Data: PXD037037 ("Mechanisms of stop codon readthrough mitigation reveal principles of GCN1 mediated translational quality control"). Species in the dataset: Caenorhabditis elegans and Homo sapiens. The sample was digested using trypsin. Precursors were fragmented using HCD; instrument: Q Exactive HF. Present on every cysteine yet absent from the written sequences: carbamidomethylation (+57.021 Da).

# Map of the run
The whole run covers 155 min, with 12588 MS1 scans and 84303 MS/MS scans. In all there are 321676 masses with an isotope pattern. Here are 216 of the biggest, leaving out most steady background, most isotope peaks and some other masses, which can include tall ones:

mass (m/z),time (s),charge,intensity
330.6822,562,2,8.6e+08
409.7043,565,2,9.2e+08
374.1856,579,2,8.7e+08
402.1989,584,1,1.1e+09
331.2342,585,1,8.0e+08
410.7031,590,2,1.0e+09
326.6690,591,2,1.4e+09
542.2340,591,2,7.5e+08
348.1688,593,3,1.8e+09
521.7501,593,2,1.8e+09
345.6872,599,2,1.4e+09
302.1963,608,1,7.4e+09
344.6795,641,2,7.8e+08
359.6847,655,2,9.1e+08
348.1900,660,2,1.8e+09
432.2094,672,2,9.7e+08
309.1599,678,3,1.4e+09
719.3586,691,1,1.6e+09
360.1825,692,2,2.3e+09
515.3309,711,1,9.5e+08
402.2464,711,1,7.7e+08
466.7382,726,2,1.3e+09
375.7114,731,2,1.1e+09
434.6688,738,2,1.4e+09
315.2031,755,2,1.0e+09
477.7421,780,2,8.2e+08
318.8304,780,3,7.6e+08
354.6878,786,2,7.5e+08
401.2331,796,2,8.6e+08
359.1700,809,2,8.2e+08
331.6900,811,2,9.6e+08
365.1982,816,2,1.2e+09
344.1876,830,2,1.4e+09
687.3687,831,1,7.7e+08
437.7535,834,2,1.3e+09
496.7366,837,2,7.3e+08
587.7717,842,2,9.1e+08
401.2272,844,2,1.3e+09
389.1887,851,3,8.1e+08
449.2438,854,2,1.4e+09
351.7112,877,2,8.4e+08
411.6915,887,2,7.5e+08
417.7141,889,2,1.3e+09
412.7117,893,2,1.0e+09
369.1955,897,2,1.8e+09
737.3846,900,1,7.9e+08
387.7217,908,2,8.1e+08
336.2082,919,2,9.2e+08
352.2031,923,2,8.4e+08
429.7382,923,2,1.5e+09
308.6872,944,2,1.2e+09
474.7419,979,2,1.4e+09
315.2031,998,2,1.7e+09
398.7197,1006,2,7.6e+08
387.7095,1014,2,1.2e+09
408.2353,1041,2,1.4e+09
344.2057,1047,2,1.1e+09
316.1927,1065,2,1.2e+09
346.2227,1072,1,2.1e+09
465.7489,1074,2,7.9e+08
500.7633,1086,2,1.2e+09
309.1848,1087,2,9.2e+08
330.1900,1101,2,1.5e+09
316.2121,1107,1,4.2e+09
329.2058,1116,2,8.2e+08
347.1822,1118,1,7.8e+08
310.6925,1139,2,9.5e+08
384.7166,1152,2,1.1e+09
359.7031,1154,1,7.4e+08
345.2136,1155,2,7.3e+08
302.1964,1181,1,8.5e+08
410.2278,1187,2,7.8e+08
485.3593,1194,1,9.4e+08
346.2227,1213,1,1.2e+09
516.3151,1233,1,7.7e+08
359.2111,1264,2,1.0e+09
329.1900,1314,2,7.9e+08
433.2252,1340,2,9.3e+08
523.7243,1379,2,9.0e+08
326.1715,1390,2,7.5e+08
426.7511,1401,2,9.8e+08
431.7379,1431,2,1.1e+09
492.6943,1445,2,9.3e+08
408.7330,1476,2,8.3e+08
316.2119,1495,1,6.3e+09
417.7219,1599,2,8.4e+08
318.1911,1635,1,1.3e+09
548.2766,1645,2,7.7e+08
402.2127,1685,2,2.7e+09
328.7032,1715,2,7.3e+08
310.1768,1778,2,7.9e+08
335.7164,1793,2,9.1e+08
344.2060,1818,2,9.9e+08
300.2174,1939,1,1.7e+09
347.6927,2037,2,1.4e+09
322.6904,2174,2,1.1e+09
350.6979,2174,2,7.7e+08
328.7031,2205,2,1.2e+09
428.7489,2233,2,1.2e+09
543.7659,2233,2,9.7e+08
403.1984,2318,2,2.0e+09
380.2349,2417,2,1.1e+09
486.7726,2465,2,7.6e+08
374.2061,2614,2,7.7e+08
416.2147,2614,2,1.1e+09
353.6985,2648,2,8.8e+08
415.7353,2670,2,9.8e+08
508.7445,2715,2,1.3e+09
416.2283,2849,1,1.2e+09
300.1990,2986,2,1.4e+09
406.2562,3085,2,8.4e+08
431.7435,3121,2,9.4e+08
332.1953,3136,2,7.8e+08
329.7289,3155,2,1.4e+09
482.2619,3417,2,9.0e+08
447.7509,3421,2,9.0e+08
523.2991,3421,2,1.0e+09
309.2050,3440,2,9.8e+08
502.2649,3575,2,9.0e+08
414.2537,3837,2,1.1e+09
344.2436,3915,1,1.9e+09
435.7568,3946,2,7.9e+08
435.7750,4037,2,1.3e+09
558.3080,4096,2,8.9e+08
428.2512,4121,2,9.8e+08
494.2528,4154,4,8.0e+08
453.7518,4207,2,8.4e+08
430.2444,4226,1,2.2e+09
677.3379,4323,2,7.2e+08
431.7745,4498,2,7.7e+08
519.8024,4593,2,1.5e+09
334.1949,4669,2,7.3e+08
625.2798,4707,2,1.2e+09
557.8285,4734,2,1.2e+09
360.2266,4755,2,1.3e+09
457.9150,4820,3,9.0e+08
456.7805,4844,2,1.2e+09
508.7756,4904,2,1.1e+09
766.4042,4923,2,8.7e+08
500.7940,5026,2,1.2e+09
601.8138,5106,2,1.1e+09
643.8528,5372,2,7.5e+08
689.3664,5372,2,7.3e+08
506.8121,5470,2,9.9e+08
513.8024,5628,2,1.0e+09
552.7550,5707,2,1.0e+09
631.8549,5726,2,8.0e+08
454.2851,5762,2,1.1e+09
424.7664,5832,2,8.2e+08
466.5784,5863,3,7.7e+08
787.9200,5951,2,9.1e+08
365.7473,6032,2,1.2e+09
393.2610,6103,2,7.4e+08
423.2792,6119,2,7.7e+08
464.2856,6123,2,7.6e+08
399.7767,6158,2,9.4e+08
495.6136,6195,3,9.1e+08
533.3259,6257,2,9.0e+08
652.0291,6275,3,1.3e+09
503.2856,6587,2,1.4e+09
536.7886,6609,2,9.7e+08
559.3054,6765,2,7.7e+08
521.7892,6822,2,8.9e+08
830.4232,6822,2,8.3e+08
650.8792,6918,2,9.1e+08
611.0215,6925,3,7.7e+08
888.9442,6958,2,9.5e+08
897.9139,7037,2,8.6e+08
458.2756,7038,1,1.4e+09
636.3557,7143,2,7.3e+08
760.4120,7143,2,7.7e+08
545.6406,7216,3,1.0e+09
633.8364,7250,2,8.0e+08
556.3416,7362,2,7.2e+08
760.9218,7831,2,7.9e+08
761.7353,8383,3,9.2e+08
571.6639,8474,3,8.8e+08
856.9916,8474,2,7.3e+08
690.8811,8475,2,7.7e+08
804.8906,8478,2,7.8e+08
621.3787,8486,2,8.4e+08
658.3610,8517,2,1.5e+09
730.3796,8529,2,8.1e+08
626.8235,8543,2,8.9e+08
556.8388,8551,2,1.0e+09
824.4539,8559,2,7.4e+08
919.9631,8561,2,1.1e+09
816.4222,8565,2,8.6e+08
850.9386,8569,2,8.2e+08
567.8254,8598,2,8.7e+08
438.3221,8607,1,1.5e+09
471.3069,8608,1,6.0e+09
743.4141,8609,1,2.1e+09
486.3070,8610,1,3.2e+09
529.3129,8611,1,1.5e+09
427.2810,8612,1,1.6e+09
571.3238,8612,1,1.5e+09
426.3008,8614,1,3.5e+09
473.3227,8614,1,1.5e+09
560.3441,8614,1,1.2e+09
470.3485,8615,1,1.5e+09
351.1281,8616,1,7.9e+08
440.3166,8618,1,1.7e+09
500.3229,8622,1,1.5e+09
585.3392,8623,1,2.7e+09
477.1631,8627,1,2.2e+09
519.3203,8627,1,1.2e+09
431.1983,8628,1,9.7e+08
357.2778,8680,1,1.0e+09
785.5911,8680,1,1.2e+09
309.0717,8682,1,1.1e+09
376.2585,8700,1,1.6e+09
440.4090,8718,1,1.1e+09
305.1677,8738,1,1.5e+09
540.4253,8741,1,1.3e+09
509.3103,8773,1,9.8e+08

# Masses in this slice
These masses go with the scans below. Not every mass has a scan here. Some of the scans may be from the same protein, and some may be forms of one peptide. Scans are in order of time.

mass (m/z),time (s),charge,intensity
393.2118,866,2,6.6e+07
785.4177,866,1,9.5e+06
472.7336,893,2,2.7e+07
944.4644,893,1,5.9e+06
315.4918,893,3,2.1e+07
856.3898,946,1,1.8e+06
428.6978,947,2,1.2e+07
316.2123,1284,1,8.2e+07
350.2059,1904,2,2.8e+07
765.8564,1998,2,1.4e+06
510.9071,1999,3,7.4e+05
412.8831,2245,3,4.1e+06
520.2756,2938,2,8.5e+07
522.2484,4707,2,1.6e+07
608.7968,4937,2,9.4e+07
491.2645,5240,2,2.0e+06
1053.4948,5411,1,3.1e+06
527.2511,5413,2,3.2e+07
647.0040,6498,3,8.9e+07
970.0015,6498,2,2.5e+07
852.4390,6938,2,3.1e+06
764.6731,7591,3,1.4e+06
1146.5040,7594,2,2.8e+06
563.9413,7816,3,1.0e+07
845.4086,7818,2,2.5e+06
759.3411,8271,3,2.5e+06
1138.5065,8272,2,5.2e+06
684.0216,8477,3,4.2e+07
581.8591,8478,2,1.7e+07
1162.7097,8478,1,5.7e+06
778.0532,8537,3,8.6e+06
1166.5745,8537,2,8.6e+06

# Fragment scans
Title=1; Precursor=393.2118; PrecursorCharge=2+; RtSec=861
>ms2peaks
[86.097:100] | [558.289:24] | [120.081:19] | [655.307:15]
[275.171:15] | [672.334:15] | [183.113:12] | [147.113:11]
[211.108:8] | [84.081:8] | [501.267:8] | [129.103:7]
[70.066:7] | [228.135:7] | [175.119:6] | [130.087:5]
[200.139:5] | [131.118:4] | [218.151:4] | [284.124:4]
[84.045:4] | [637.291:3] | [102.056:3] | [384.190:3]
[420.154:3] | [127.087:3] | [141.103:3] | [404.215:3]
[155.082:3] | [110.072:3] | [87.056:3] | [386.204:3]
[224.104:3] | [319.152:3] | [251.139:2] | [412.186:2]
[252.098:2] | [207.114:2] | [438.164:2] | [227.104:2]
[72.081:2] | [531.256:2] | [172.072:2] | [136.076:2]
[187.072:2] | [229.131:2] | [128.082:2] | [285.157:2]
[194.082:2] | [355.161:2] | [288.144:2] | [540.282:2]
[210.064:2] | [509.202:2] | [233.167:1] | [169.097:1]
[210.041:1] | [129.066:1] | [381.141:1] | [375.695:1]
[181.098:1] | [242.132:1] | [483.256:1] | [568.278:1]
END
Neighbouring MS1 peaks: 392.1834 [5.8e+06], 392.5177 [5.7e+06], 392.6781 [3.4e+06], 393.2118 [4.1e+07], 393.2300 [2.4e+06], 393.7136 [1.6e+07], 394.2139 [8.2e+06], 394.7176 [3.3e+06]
Proposed peptide: LNGPEGAK
Estimated confidence: 98%
Source protein: arginine kinase (CELE_W10C8.5, O45011)
Peak identities: 70.066 (imm. P), 84.045 (imm. E-H2O), 84.081 (imm. K-NH3), 86.097 (imm. L/I), 87.056 (imm. N), 102.056 (imm. E), 127.087 (internal GP-CO), 129.066 (internal GA), 129.103 (y(1)-H2O), 130.087 (y(1)-NH3), 147.113 (y(1)), 155.082 (internal GP), 172.072 (internal NG), 187.072 (internal EG), 200.139 (a(2)), 211.108 (b(2)-NH3), 218.151 (y(2)), 227.104 (internal PE), 228.135 (b(2)), 242.132 (y(5)-H2O(2+)), 251.139 (y(5)(2+)), 275.171 (y(3)), 284.124 (internal GPE), 285.157 (b(3)), 355.161 (internal PEGA), 386.204 (y(4)-H2O), 404.215 (y(4)), 483.256 (y(5)-H2O), 501.267 (y(5)), 540.282 (y(6)-H2O), 558.289 (y(6)), 568.278 (b(6)), 655.307 (y(7)-NH3), 672.334 (y(7))

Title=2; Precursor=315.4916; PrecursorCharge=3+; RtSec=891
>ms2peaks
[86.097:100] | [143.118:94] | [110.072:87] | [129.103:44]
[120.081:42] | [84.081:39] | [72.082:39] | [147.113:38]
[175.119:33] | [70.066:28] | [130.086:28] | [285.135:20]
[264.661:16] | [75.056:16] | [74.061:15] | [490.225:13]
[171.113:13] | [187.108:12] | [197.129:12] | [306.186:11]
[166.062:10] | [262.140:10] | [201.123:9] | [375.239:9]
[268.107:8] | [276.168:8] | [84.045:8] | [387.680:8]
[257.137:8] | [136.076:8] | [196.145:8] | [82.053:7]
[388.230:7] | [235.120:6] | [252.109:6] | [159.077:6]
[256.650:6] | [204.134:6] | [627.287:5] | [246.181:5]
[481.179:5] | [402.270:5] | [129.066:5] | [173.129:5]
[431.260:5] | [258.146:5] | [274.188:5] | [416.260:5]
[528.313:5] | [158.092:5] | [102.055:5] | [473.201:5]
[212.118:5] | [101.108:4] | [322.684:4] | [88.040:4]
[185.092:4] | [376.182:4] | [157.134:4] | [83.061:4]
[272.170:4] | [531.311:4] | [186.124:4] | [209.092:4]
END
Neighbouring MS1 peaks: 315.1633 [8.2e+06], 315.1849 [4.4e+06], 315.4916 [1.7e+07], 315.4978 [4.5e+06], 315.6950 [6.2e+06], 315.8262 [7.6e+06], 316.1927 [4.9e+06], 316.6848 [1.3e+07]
Proposed peptide: GIFHNNDK
Estimated confidence: 99%
Source protein: arginine kinase (CELE_W10C8.5, O45011)
Peak identities: 74.061 (y(1)(2+)), 84.081 (imm. K-NH3), 86.097 (imm. L/I), 88.040 (imm. D), 101.108 (imm. K), 110.072 (imm. H), 120.081 (imm. F), 129.103 (y(1)-H2O), 130.086 (y(1)-NH3), 143.118 (a(2)), 147.113 (y(1)), 171.113 (b(2)), 252.109 (internal HN), 257.137 (internal FH-CO), 262.140 (y(2)), 285.135 (internal FH), 376.182 (y(3)), 387.680 (y(6)(2+)), 473.201 (y(4)-NH3), 481.179 (internal HNND), 490.225 (y(4)), 627.287 (y(5))

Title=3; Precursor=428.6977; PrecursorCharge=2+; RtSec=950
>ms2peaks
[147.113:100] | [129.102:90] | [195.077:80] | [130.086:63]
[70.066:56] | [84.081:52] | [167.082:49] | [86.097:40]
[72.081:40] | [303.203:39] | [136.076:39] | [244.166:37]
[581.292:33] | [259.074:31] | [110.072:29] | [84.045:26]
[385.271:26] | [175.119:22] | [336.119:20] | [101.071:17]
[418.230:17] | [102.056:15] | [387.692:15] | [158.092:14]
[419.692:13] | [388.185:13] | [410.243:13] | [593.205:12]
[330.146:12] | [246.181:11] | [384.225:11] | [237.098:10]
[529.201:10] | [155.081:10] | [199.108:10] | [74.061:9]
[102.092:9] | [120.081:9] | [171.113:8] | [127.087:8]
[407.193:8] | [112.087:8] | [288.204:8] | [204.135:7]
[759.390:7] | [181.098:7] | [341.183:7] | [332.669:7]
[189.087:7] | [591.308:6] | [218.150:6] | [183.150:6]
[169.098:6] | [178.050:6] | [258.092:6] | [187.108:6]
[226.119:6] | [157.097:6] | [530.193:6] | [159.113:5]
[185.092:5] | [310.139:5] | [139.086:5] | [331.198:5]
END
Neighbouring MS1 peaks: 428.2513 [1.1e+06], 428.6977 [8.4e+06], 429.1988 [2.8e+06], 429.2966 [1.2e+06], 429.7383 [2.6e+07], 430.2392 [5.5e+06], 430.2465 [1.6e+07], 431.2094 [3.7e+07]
Proposed peptide: QM(ox)YDGVK
Estimated confidence: 99%
Source protein: arginine kinase (CELE_W10C8.5, O45011)
Peak identities: 72.081 (imm. V), 84.045 (imm. Q-NH3), 84.081 (imm. K-NH3), 101.071 (a(1)), 129.102 (y(1)-H2O), 130.086 (y(1)-NH3), 136.076 (imm. Y), 147.113 (y(1)), 246.181 (y(2)), 258.092 (b(2)-H2O), 259.074 (b(2)-NH3), 303.203 (y(3)), 336.119 (internal YDG), 418.230 (y(4)), 419.692 (precursor-H2O(2+)), 581.292 (y(5)), 593.205 (b(5)-H2O)

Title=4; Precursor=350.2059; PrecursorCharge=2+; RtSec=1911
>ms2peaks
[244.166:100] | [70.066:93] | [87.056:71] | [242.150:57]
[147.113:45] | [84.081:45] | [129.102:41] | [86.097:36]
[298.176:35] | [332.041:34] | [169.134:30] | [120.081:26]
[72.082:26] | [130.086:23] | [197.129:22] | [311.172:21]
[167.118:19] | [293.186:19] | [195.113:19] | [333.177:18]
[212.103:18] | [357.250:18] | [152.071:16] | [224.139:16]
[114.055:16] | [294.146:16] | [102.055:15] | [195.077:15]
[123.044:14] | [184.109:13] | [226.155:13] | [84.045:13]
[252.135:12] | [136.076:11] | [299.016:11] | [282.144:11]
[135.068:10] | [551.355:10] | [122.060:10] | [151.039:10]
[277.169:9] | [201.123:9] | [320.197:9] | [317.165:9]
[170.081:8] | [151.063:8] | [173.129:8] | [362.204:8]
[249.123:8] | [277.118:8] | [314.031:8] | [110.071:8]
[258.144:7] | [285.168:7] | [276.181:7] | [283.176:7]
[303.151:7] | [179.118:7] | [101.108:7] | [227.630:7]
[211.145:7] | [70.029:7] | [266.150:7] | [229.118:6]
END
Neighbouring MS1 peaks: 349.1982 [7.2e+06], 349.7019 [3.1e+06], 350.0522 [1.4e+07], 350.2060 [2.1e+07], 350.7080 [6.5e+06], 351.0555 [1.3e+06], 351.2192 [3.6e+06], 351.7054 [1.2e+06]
Proposed peptide: unassigned

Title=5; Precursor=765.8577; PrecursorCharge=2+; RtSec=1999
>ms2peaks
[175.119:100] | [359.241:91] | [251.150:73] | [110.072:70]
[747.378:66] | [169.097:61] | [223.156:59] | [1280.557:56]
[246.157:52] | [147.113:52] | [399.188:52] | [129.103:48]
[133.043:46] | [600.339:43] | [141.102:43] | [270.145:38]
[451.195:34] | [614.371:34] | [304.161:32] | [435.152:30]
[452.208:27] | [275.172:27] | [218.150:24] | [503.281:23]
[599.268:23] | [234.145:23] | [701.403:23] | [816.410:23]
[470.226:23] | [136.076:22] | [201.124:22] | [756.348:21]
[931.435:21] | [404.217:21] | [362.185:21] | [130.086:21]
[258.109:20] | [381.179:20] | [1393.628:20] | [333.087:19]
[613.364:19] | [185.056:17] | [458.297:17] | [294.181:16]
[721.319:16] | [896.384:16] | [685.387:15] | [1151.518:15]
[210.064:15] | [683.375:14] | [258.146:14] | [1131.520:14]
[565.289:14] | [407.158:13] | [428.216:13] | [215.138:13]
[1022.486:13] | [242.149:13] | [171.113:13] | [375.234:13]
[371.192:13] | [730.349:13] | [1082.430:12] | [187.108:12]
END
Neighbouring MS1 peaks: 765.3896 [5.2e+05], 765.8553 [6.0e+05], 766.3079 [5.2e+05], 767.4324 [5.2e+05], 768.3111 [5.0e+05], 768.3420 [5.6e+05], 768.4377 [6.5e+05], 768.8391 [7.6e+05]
Proposed peptide: HLEESTIGSESDAR
Estimated confidence: 98%
Source protein: DiSHevelled related (dsh-1, A0A0K3AUI8)
Peak identities: 110.072 (imm. H), 175.119 (y(1)), 223.156 (a(2)), 246.157 (y(2)), 251.150 (b(2)), 258.146 (internal IGS), 362.185 (b(3)-H2O), 721.319 (y(7)), 1022.486 (y(10)), 1151.518 (y(11)), 1280.557 (y(12)), 1393.628 (y(13))

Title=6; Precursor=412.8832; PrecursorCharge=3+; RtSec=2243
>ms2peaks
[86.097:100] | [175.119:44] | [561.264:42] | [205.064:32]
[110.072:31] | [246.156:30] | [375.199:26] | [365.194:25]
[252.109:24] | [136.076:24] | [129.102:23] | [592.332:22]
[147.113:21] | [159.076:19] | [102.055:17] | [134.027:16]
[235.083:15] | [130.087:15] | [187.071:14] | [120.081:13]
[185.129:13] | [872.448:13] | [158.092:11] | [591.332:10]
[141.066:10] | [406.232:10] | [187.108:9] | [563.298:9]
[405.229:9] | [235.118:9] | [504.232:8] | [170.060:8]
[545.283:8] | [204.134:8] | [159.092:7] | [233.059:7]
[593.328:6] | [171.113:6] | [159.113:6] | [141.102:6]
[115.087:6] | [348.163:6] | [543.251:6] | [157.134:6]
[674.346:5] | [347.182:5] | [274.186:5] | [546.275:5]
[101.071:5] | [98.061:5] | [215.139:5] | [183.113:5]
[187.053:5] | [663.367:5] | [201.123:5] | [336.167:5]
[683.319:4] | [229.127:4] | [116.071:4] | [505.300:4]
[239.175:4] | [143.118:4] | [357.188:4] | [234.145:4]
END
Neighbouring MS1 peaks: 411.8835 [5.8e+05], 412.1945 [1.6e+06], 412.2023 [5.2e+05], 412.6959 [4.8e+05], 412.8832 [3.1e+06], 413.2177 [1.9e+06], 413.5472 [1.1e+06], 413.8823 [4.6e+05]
Proposed peptide: LNHPTLGEEAR
Estimated confidence: 99%
Source protein: HotDog ACOT-type domain-containing protein (CELE_T07D3.9, O16725)
Peak identities: 86.097 (imm. L/I), 102.055 (imm. E), 110.072 (imm. H), 143.118 (internal LG-CO), 158.092 (y(1)-NH3), 159.076 (internal GE-CO), 171.113 (internal LG), 175.119 (y(1)), 187.071 (internal GE), 215.139 (internal TL), 229.127 (y(2)-NH3), 235.118 (internal HP), 246.156 (y(2)), 252.109 (internal NH), 336.167 (internal HPT), 347.182 (b(3)-H2O), 348.163 (b(3)-NH3), 357.188 (y(3)-H2O), 365.194 (b(3)), 375.199 (y(3)), 543.251 (y(5)-H2O), 545.283 (b(5)-H2O), 561.264 (y(5)), 563.298 (b(5)), 674.346 (y(6)), 872.448 (y(8))

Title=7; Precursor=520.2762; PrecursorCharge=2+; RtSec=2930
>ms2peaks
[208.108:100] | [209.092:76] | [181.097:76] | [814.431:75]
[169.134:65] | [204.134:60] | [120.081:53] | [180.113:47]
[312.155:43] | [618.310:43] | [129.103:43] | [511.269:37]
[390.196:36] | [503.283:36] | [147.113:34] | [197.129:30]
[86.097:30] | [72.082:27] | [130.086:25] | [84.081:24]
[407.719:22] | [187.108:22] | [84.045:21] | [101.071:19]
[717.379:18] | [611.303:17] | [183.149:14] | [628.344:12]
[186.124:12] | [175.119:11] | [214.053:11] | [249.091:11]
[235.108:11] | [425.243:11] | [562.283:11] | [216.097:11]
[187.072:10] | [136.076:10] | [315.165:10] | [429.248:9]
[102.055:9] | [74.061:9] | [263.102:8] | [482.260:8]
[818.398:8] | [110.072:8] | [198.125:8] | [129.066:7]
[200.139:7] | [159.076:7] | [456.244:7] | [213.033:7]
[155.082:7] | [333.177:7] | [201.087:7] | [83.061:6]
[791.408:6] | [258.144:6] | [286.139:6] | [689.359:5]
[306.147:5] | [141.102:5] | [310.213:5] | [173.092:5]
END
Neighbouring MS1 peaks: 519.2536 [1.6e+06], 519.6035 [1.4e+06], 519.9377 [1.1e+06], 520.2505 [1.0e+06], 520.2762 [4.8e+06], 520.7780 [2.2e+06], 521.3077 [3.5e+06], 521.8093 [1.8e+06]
Proposed peptide: QPPVDLGEGK
Estimated confidence: 99%
Source protein: arginine kinase (CELE_W10C8.5, O45011)
Peak identities: 72.082 (imm. V), 84.045 (imm. E-H2O), 84.081 (imm. K-NH3), 86.097 (imm. L/I), 101.071 (a(1)), 102.055 (imm. E), 129.103 (y(1)-H2O), 130.086 (y(1)-NH3), 147.113 (y(1)), 159.076 (internal GE-CO), 169.134 (internal PV-CO), 186.124 (y(2)-H2O), 187.072 (internal GE), 187.108 (y(2)-NH3), 197.129 (internal PV), 198.125 (a(2)), 204.134 (y(2)), 208.108 (b(2)-H2O), 209.092 (b(2)-NH3), 286.139 (internal DLG), 306.147 (b(3)-NH3), 312.155 (internal PVD), 315.165 (y(3)-H2O), 333.177 (y(3)), 390.196 (y(4)), 407.719 (y(8)(2+)), 425.243 (internal PVDL), 456.244 (y(9)(2+)), 482.260 (internal PVDLG), 503.283 (y(5)), 511.269 (precursor-H2O(2+)), 611.303 (internal PVDLGE), 618.310 (y(6)), 689.359 (b(7)-H2O), 717.379 (y(7)), 814.431 (y(8)), 818.398 (b(8)-H2O)

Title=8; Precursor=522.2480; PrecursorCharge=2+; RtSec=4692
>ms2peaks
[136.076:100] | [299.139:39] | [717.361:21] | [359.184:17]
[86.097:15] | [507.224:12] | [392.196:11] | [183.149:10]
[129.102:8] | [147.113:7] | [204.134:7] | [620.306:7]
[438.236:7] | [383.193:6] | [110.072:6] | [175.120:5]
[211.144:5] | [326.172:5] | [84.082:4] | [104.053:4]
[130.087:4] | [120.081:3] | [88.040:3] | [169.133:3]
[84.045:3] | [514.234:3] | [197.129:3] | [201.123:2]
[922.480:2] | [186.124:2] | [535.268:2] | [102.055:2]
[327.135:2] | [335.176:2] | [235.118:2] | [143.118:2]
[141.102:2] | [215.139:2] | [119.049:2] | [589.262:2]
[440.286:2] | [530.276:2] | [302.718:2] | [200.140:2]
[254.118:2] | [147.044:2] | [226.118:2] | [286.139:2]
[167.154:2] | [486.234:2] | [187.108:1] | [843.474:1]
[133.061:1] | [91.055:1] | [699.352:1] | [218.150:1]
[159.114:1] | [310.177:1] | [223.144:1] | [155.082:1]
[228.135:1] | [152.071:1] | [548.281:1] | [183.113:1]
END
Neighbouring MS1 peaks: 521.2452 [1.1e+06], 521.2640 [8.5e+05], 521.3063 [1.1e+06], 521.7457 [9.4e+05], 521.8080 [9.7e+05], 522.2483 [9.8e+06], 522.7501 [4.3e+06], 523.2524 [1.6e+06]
Proposed peptide: YYPLDGMGK
Estimated confidence: 99%
Source protein: arginine kinase (CELE_W10C8.5, O45011)
Peak identities: 84.082 (imm. K-NH3), 86.097 (imm. L/I), 88.040 (imm. D), 104.053 (imm. M), 129.102 (y(1)-H2O), 130.087 (y(1)-NH3), 136.076 (imm. Y), 147.113 (y(1)), 183.149 (internal PL-CO), 186.124 (y(2)-H2O), 187.108 (y(2)-NH3), 204.134 (y(2)), 211.144 (internal PL), 254.118 (y(5)(2+)), 286.139 (internal LDG), 299.139 (a(2)), 326.172 (internal PLD), 327.135 (b(2)), 335.176 (y(3)), 359.184 (y(7)(2+)), 383.193 (internal PLDG), 392.196 (y(4)), 507.224 (y(5)), 514.234 (internal PLDGM), 620.306 (y(6)), 699.352 (y(7)-H2O), 717.361 (y(7))

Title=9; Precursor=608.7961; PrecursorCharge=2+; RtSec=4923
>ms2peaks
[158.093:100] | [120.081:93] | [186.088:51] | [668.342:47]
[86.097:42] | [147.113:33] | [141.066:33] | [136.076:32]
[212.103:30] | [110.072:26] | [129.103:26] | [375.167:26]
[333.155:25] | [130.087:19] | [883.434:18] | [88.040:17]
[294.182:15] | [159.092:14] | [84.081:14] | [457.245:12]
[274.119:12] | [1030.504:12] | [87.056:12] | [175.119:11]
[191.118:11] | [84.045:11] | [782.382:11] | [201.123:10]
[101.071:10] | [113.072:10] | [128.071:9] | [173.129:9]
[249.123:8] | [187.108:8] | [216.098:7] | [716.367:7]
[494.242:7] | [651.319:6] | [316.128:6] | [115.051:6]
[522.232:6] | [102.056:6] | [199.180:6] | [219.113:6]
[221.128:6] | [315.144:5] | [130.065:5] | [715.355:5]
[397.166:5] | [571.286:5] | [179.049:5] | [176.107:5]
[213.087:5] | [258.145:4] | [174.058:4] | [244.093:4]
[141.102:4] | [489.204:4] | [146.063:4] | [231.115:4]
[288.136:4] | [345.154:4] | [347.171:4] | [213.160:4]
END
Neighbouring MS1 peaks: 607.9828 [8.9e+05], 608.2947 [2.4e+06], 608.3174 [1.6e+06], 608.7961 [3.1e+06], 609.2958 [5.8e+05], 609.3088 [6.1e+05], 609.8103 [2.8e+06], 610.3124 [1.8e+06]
Proposed peptide: no reliable match
A peptide near this m/z would explain some peaks: NAFTNPNYFK, 2+, precursor 608.30. Ions: 147.113 (y(1)), 186.088 (b(2)), 294.182 (y(2)), 333.155 (b(3)), 457.245 (y(3)), 571.286 (y(4)), 668.342 (y(5)), 782.382 (y(6)), 883.434 (y(7)), 1030.504 (y(8))

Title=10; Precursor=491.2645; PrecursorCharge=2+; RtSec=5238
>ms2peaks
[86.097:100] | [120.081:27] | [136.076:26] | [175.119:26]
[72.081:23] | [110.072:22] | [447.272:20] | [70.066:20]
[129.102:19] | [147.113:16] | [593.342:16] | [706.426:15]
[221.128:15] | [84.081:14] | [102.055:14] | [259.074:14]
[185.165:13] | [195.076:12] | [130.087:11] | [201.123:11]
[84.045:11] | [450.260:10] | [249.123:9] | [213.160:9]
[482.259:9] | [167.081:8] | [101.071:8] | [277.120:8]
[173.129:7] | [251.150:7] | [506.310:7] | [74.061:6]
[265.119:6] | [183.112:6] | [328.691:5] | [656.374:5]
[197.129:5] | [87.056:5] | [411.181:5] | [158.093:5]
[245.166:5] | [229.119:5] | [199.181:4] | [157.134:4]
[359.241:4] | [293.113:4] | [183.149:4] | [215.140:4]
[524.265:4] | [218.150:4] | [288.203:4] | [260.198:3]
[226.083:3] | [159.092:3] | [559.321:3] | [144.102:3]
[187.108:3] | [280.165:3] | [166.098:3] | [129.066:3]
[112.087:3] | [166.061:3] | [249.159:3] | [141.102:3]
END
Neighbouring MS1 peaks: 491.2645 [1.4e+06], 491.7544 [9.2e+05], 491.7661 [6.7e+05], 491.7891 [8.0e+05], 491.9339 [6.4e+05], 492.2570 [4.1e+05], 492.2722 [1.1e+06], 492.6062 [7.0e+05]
Proposed peptide: QM(ox)LSFAIR
Estimated confidence: 99%
Source protein: Nose resistant to fluoxetine protein 6 (nrf-6, Q09225)
Peak identities: 84.045 (imm. Q-NH3), 86.097 (imm. L/I), 101.071 (a(1)), 112.087 (imm. R-NH3), 120.081 (imm. F), 158.093 (y(1)-NH3), 175.119 (y(1)), 259.074 (b(2)-NH3), 288.203 (y(2)), 359.241 (y(3)), 482.259 (precursor-H2O(2+)), 506.310 (y(4)), 593.342 (y(5)), 706.426 (y(6))

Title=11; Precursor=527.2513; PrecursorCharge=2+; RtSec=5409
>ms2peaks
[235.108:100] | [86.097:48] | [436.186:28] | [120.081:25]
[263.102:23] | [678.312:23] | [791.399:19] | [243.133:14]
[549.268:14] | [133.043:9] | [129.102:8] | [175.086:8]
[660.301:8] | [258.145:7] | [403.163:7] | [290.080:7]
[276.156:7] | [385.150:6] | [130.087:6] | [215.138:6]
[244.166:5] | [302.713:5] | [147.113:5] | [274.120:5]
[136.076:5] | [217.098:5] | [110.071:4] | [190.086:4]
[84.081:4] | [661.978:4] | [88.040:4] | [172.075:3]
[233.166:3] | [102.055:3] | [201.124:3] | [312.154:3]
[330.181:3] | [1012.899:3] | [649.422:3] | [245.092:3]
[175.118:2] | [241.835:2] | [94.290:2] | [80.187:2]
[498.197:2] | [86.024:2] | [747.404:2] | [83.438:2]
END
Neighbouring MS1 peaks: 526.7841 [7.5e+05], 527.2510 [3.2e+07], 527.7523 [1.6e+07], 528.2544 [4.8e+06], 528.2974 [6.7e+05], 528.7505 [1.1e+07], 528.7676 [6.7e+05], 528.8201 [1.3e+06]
Proposed peptide: DFIEICEK
Estimated confidence: 99%
Source protein: arginine kinase (CELE_W10C8.5, O45011)
Peak identities: 84.081 (imm. K-NH3), 86.097 (imm. L/I), 88.040 (a(1)), 102.055 (imm. E), 120.081 (imm. F), 129.102 (y(1)-H2O), 130.087 (y(1)-NH3), 133.043 (imm. C(cam)), 147.113 (y(1)), 215.138 (internal IE-CO), 235.108 (a(2)), 243.133 (internal IE), 245.092 (b(2)-H2O), 258.145 (y(2)-H2O), 263.102 (b(2)), 274.120 (internal IC), 276.156 (y(2)), 290.080 (internal CE), 403.163 (internal EIC), 436.186 (y(3)), 549.268 (y(4)), 660.301 (y(5)-H2O), 678.312 (y(5)), 791.399 (y(6))

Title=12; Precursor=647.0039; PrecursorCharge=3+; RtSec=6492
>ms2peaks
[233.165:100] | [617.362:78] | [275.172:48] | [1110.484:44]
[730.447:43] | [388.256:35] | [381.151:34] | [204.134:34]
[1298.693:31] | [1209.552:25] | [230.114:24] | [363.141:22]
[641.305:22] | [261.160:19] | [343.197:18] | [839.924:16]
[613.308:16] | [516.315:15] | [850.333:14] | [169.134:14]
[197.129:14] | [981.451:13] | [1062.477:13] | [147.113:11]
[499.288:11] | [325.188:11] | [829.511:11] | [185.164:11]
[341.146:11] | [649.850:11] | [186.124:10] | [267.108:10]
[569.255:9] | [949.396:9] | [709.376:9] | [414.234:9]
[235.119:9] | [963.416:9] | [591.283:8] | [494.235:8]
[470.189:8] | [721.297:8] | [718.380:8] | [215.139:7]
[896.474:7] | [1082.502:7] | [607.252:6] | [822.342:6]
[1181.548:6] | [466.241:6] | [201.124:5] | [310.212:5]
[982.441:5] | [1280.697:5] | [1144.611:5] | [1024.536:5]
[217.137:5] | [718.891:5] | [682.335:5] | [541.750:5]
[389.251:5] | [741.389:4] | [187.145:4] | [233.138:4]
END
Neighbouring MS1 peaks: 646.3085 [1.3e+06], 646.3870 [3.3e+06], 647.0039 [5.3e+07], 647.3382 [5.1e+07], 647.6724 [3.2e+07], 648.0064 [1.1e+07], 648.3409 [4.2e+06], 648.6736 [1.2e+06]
Proposed peptide: FLNEHPGGEEVITQLAGK
Estimated confidence: 99%
Source protein: Cytochrome b5 heme-binding domain-containing protein (cytb-5.2, O01816)
Peak identities: 147.113 (y(1)), 186.124 (y(2)-H2O), 187.145 (internal IT-CO), 197.129 (internal IT-H2O), 204.134 (y(2)), 215.139 (internal IT), 230.114 (internal TQ), 233.165 (a(2)), 235.119 (internal HP), 261.160 (b(2)), 267.108 (internal EH), 275.172 (y(3)), 325.188 (internal ITQ-H2O), 341.146 (internal PGGE), 343.197 (internal ITQ), 363.141 (internal NEH-H2O), 381.151 (internal NEH), 388.256 (y(4)), 414.234 (internal TQLA), 470.189 (internal PGGEE), 494.235 (internal LNEH), 499.288 (y(5)-NH3), 516.315 (y(5)), 569.255 (internal PGGEEV), 613.308 (a(5)), 617.362 (y(6)), 641.305 (b(5)), 649.850 (y(13)(2+)), 709.376 (y(14)-H2O(2+)), 718.380 (y(14)(2+)), 730.447 (y(7)), 829.511 (y(8)), 839.924 (y(16)(2+)), 896.474 (y(17)(2+)), 981.451 (b(9)), 1110.484 (b(10)), 1144.611 (y(11)), 1209.552 (b(11)), 1280.697 (y(13)-H2O), 1298.693 (y(13))

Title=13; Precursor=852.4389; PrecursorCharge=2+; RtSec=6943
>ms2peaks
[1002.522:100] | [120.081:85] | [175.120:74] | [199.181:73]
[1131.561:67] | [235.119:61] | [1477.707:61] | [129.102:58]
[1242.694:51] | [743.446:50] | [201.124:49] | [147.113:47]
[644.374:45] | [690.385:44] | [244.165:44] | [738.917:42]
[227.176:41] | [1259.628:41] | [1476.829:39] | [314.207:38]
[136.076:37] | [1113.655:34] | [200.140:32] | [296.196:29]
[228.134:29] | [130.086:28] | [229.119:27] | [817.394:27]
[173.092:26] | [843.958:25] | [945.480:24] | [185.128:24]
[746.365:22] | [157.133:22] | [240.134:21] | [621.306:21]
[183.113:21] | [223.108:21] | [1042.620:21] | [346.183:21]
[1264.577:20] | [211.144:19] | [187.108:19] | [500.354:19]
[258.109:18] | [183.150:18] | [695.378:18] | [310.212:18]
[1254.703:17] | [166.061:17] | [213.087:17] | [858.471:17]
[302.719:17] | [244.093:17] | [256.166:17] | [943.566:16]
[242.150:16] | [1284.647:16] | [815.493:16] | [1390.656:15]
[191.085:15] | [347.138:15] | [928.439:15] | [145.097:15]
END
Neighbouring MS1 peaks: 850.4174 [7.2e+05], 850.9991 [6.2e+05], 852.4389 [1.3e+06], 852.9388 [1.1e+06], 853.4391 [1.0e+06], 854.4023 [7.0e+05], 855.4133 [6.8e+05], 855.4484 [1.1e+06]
Proposed peptide: IISMQEGSDVGAVLER
Estimated confidence: 99%
Source protein: a variant or close relative of arginine kinase (CELE_W10C8.5, O45011)
Peak identities: 175.120 (y(1)), 199.181 (a(2)), 227.176 (b(2)), 228.134 (internal VGA), 296.196 (b(3)-H2O), 314.207 (b(3)), 347.138 (internal SMQ), 621.306 (y(12)-H2O(2+)), 644.374 (y(6)), 743.446 (y(7)), 858.471 (y(8)), 1002.522 (y(10)), 1131.561 (y(11)), 1259.628 (y(12)), 1390.656 (y(13)), 1477.707 (y(14))

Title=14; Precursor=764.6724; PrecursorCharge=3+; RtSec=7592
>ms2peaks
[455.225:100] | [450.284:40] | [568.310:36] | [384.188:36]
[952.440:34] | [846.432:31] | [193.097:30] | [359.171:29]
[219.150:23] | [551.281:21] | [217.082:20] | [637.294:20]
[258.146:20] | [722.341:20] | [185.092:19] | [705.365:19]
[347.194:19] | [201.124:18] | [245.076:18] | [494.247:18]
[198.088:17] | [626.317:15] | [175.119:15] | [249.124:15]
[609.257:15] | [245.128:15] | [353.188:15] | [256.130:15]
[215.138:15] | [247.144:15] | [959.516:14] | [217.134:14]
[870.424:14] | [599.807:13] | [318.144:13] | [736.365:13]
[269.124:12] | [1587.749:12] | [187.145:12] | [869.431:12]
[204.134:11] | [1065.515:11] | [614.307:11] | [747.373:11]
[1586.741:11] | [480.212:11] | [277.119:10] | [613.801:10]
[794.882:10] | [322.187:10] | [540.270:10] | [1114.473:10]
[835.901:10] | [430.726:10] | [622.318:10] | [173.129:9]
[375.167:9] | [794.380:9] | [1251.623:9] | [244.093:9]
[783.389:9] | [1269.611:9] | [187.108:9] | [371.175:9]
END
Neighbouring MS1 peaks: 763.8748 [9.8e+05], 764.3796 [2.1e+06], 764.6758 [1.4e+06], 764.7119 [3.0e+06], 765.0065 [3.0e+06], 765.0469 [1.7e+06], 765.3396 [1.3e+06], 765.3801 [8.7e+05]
Proposed peptide: GYPFNPCLTQDNYLEM(ox)EGK
Estimated confidence: 90%
Source protein: arginine kinase (CELE_W10C8.5, O45011)
Peak identities: 187.108 (y(2)-NH3), 193.097 (a(2)), 204.134 (y(2)), 318.144 (b(3)), 480.212 (y(4)), 609.257 (y(5)), 722.341 (y(6)), 1114.473 (y(9))

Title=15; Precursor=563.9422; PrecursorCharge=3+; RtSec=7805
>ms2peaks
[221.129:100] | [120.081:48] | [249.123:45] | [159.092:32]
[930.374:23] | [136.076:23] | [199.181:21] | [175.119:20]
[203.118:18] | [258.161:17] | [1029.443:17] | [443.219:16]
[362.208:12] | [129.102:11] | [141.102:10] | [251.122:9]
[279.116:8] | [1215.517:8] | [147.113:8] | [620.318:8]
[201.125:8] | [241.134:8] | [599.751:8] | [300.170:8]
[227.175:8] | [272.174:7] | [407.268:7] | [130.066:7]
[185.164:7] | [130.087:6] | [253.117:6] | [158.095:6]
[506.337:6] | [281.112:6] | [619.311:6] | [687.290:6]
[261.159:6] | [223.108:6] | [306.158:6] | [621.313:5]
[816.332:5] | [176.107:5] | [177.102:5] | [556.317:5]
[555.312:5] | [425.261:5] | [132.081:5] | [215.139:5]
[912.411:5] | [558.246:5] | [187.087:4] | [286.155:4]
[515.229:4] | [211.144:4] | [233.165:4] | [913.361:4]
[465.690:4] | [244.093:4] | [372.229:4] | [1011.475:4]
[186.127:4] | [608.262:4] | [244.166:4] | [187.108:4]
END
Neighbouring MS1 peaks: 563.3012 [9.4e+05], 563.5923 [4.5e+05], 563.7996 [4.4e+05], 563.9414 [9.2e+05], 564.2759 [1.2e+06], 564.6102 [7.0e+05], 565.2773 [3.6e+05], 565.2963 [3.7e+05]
Proposed peptide: TFLIWVNEEDHMR
Estimated confidence: 99%
Source protein: arginine kinase (CELE_W10C8.5, O45011)
Peak identities: 120.081 (imm. F), 158.095 (y(1)-NH3), 159.092 (imm. W), 175.119 (y(1)), 199.181 (internal LI-CO), 221.129 (a(2)), 227.175 (internal LI), 233.165 (internal FL-CO), 244.093 (internal NE), 249.123 (b(2)), 258.161 (internal WV-CO), 261.159 (internal FL), 272.174 (internal IW-CO), 286.155 (internal WV), 300.170 (internal IW), 306.158 (y(2)), 362.208 (b(3)), 443.219 (y(3)), 465.690 (y(7)(2+)), 515.229 (y(8)(2+)), 558.246 (y(4)), 599.751 (y(9)-NH3(2+)), 608.262 (y(9)(2+)), 687.290 (y(5)), 816.332 (y(6)), 930.374 (y(7)), 1029.443 (y(8)), 1215.517 (y(9))

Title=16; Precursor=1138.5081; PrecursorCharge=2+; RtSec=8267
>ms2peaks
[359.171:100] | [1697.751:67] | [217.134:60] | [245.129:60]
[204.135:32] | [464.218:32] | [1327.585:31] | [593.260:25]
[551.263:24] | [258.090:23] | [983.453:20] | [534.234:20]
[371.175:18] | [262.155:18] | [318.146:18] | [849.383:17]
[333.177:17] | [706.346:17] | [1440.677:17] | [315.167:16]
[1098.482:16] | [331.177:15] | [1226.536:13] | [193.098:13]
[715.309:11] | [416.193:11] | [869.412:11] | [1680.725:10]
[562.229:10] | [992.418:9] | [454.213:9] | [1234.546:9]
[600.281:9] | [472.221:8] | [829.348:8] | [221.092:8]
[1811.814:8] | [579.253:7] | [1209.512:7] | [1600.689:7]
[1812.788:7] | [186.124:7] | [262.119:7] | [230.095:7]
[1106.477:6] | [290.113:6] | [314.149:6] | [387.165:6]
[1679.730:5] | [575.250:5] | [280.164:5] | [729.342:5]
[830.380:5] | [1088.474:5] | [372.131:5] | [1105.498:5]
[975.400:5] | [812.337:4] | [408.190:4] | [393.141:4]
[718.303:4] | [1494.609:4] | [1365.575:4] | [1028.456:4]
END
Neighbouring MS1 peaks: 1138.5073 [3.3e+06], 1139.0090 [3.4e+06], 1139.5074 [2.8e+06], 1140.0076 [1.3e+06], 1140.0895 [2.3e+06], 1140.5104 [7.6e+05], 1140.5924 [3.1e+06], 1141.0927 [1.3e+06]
Relative to scan 14, the neutral mass is about 15.99 Da lighter. The peaks in common include that scan's b(3) and y(2). Moved by the same mass: scan 14's y(4) to 464.218, y(5) to 593.260, y(6) to 706.346, y(9) to 1098.482.
Proposed peptide: GYPFNPCLTQDNYLEMEGK
Estimated confidence: 99%
Source protein: arginine kinase (CELE_W10C8.5, O45011)
Peak identities: 186.124 (y(2)-H2O), 193.098 (a(2)), 204.135 (y(2)), 217.134 (internal PF-CO), 221.092 (b(2)), 230.095 (internal PC-CO), 245.129 (internal PF), 258.090 (internal PC), 262.119 (internal FN), 315.167 (y(3)-H2O), 318.146 (b(3)), 333.177 (y(3)), 359.171 (internal PFN), 371.175 (internal PCL), 372.131 (internal NPC), 393.141 (internal DNY), 408.190 (internal YPF), 464.218 (y(4)), 472.221 (internal PCLT), 551.263 (a(5)), 562.229 (b(5)-NH3), 575.250 (y(5)-H2O), 579.253 (b(5)), 593.260 (y(5)), 600.281 (internal PCLTQ), 706.346 (y(6)), 715.309 (internal PCLTQD), 729.342 (internal PFNPCL), 849.383 (y(14)(2+)), 869.412 (y(7)), 983.453 (y(8)), 1028.456 (y(17)(2+)), 1098.482 (y(9)), 1209.512 (y(10)-NH3), 1226.536 (y(10)), 1327.585 (y(11)), 1440.677 (y(12)), 1600.689 (y(13)), 1679.730 (y(14)-H2O), 1680.725 (y(14)-NH3), 1697.751 (y(14)), 1812.788 (b(15))

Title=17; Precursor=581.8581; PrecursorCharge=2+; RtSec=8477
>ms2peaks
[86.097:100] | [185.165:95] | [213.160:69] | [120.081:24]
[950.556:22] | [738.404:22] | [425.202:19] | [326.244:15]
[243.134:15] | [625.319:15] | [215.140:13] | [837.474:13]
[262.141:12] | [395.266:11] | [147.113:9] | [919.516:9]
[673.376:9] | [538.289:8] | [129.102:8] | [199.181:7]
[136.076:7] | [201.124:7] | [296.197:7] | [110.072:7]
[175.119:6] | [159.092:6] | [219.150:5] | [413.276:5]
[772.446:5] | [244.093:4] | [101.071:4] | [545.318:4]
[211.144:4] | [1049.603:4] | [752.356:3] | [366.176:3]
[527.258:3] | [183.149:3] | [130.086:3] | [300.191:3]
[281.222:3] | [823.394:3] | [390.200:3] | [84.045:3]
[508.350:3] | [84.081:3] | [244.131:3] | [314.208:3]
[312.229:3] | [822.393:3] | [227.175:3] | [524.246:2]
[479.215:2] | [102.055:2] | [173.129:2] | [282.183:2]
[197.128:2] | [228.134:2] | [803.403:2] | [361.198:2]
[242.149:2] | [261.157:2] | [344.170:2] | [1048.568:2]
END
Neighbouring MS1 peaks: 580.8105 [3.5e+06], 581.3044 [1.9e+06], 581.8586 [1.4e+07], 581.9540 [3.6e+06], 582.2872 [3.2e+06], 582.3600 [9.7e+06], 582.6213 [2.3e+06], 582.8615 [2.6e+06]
Proposed peptide: IVLVLSLYDK
Estimated confidence: 99%
Source protein: Acyl carrier protein (ndab-1, Q9U241)
Peak identities: 84.081 (imm. K-NH3), 86.097 (imm. L/I), 129.102 (y(1)-H2O), 130.086 (y(1)-NH3), 136.076 (imm. Y), 147.113 (y(1)), 173.129 (internal LS-CO), 185.165 (a(2)), 201.124 (internal LS), 213.160 (b(2)), 244.131 (y(2)-H2O), 262.141 (y(2)), 282.183 (internal VLS-H2O), 296.197 (internal LSL-H2O), 300.191 (internal VLS), 312.229 (internal VLV), 314.208 (internal LSL), 326.244 (b(3)), 413.276 (internal LVLS), 425.202 (y(3)), 479.215 (internal SLYD), 538.289 (y(4)), 625.319 (y(5)), 738.404 (y(6)), 837.474 (y(7)), 950.556 (y(8))
Apparently also in the isolation window: DLHASLDAVFGGNWNK, 3+, precursor 581.96. Ions: 261.157 (y(2)), 366.176 (b(3)), 524.246 (b(5)), 752.356 (b(7)), 822.393 (y(7)), 823.394 (b(8))

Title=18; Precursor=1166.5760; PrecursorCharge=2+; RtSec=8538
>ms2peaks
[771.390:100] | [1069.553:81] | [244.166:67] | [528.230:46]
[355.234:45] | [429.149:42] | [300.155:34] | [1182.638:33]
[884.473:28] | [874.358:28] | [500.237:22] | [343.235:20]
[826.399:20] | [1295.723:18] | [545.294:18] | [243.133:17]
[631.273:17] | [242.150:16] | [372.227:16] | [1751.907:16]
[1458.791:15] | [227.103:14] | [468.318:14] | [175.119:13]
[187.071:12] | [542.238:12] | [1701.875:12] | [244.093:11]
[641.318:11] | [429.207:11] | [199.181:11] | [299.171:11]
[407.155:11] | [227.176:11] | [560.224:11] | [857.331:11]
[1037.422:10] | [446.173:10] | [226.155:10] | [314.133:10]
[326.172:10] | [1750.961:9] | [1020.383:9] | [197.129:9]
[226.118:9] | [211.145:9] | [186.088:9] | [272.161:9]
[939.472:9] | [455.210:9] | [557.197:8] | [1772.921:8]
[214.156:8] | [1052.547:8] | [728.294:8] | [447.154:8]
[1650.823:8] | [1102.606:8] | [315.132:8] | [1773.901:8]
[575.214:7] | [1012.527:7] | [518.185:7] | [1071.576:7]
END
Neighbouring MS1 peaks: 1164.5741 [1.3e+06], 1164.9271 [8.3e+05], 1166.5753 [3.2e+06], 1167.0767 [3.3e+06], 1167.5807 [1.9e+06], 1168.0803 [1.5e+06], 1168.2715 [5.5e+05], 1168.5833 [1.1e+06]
Proposed peptide: DAIEMANEYLIGQLPESDVPK
Estimated confidence: 99%
Source protein: Cytochrome b5 heme-binding domain-containing protein (cytb-5.2, O01816)
Peak identities: 186.088 (internal AN), 187.071 (b(2)), 197.129 (internal VP), 199.181 (internal LI-CO), 211.145 (internal LP), 214.156 (internal QL-CO), 226.155 (y(2)-H2O), 227.103 (internal PE), 227.176 (internal LI), 242.150 (internal QL), 243.133 (internal IE), 244.093 (internal NE), 244.166 (y(2)), 272.161 (a(3)), 299.171 (internal IGQ), 300.155 (b(3)), 314.133 (internal PES), 315.132 (internal ANE), 343.235 (y(3)), 407.155 (internal NEY), 446.173 (internal EMAN), 528.230 (internal PESDV), 542.238 (b(5)-H2O), 545.294 (y(5)), 631.273 (b(6)), 728.294 (b(7)-NH3), 771.390 (y(7)), 857.331 (b(8)-NH3), 874.358 (b(8)), 884.473 (y(8)), 1012.527 (y(9)), 1037.422 (b(9)), 1069.553 (y(10)), 1182.638 (y(11)), 1295.723 (y(12)), 1458.791 (y(13)), 1701.875 (y(15)), 1772.921 (y(16))

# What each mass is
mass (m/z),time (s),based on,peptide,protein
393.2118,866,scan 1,LNGPEGAK,arginine kinase (O45011)
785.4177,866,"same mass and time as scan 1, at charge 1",LNGPEGAK,arginine kinase (O45011)
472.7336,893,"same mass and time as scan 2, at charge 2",GIFHNNDK,arginine kinase (O45011)
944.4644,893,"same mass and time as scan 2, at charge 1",GIFHNNDK,arginine kinase (O45011)
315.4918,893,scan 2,GIFHNNDK,arginine kinase (O45011)
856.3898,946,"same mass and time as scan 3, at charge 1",QM(ox)YDGVK,arginine kinase (O45011)
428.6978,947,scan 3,QM(ox)YDGVK,arginine kinase (O45011)
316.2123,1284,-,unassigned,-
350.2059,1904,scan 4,unassigned,-
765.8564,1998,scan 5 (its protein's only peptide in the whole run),HLEESTIGSESDAR,dsh-1 (rests on one peptide)
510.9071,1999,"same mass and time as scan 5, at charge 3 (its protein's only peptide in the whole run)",HLEESTIGSESDAR,dsh-1 (rests on one peptide)
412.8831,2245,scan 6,LNHPTLGEEAR,HotDog ACOT-type domain-containing protein (O16725)
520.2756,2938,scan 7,QPPVDLGEGK,arginine kinase (O45011)
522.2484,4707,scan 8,YYPLDGMGK,arginine kinase (O45011)
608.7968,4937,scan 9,unassigned,-
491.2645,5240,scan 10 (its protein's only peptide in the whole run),QM(ox)LSFAIR,nrf-6 (rests on one peptide)
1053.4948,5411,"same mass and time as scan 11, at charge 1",DFIEICEK,arginine kinase (O45011)
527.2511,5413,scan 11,DFIEICEK,arginine kinase (O45011)
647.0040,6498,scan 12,FLNEHPGGEEVITQLAGK,cytb-5.2
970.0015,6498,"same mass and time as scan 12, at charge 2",FLNEHPGGEEVITQLAGK,cytb-5.2
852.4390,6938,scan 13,IISMQEGSDVGAVLER,a variant or close relative of arginine kinase (O45011)
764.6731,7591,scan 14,GYPFNPCLTQDNYLEM(ox)EGK,arginine kinase (O45011)
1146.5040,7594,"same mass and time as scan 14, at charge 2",GYPFNPCLTQDNYLEM(ox)EGK,arginine kinase (O45011)
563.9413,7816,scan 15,TFLIWVNEEDHMR,arginine kinase (O45011)
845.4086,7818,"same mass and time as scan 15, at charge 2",TFLIWVNEEDHMR,arginine kinase (O45011)
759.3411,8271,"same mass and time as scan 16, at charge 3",GYPFNPCLTQDNYLEMEGK,arginine kinase (O45011)
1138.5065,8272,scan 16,GYPFNPCLTQDNYLEMEGK,arginine kinase (O45011)
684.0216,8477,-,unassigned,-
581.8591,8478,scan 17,IVLVLSLYDK,ndab-1
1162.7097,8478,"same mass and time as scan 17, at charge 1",IVLVLSLYDK,ndab-1
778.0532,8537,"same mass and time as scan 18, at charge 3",DAIEMANEYLIGQLPESDVPK,cytb-5.2
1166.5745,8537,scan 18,DAIEMANEYLIGQLPESDVPK,cytb-5.2

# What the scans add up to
- Scans 1, 2, 3, 7, 8, 11, 13, 14, 15 and 16: 9 peptides of arginine kinase (CELE_W10C8.5, O45011) or of its close relatives.
- Scans 12 and 18: 2 peptides of Cytochrome b5 heme-binding domain-containing protein (cytb-5.2, O01816). These scans cover residues 38-55 and 69-89 of its 141 residues.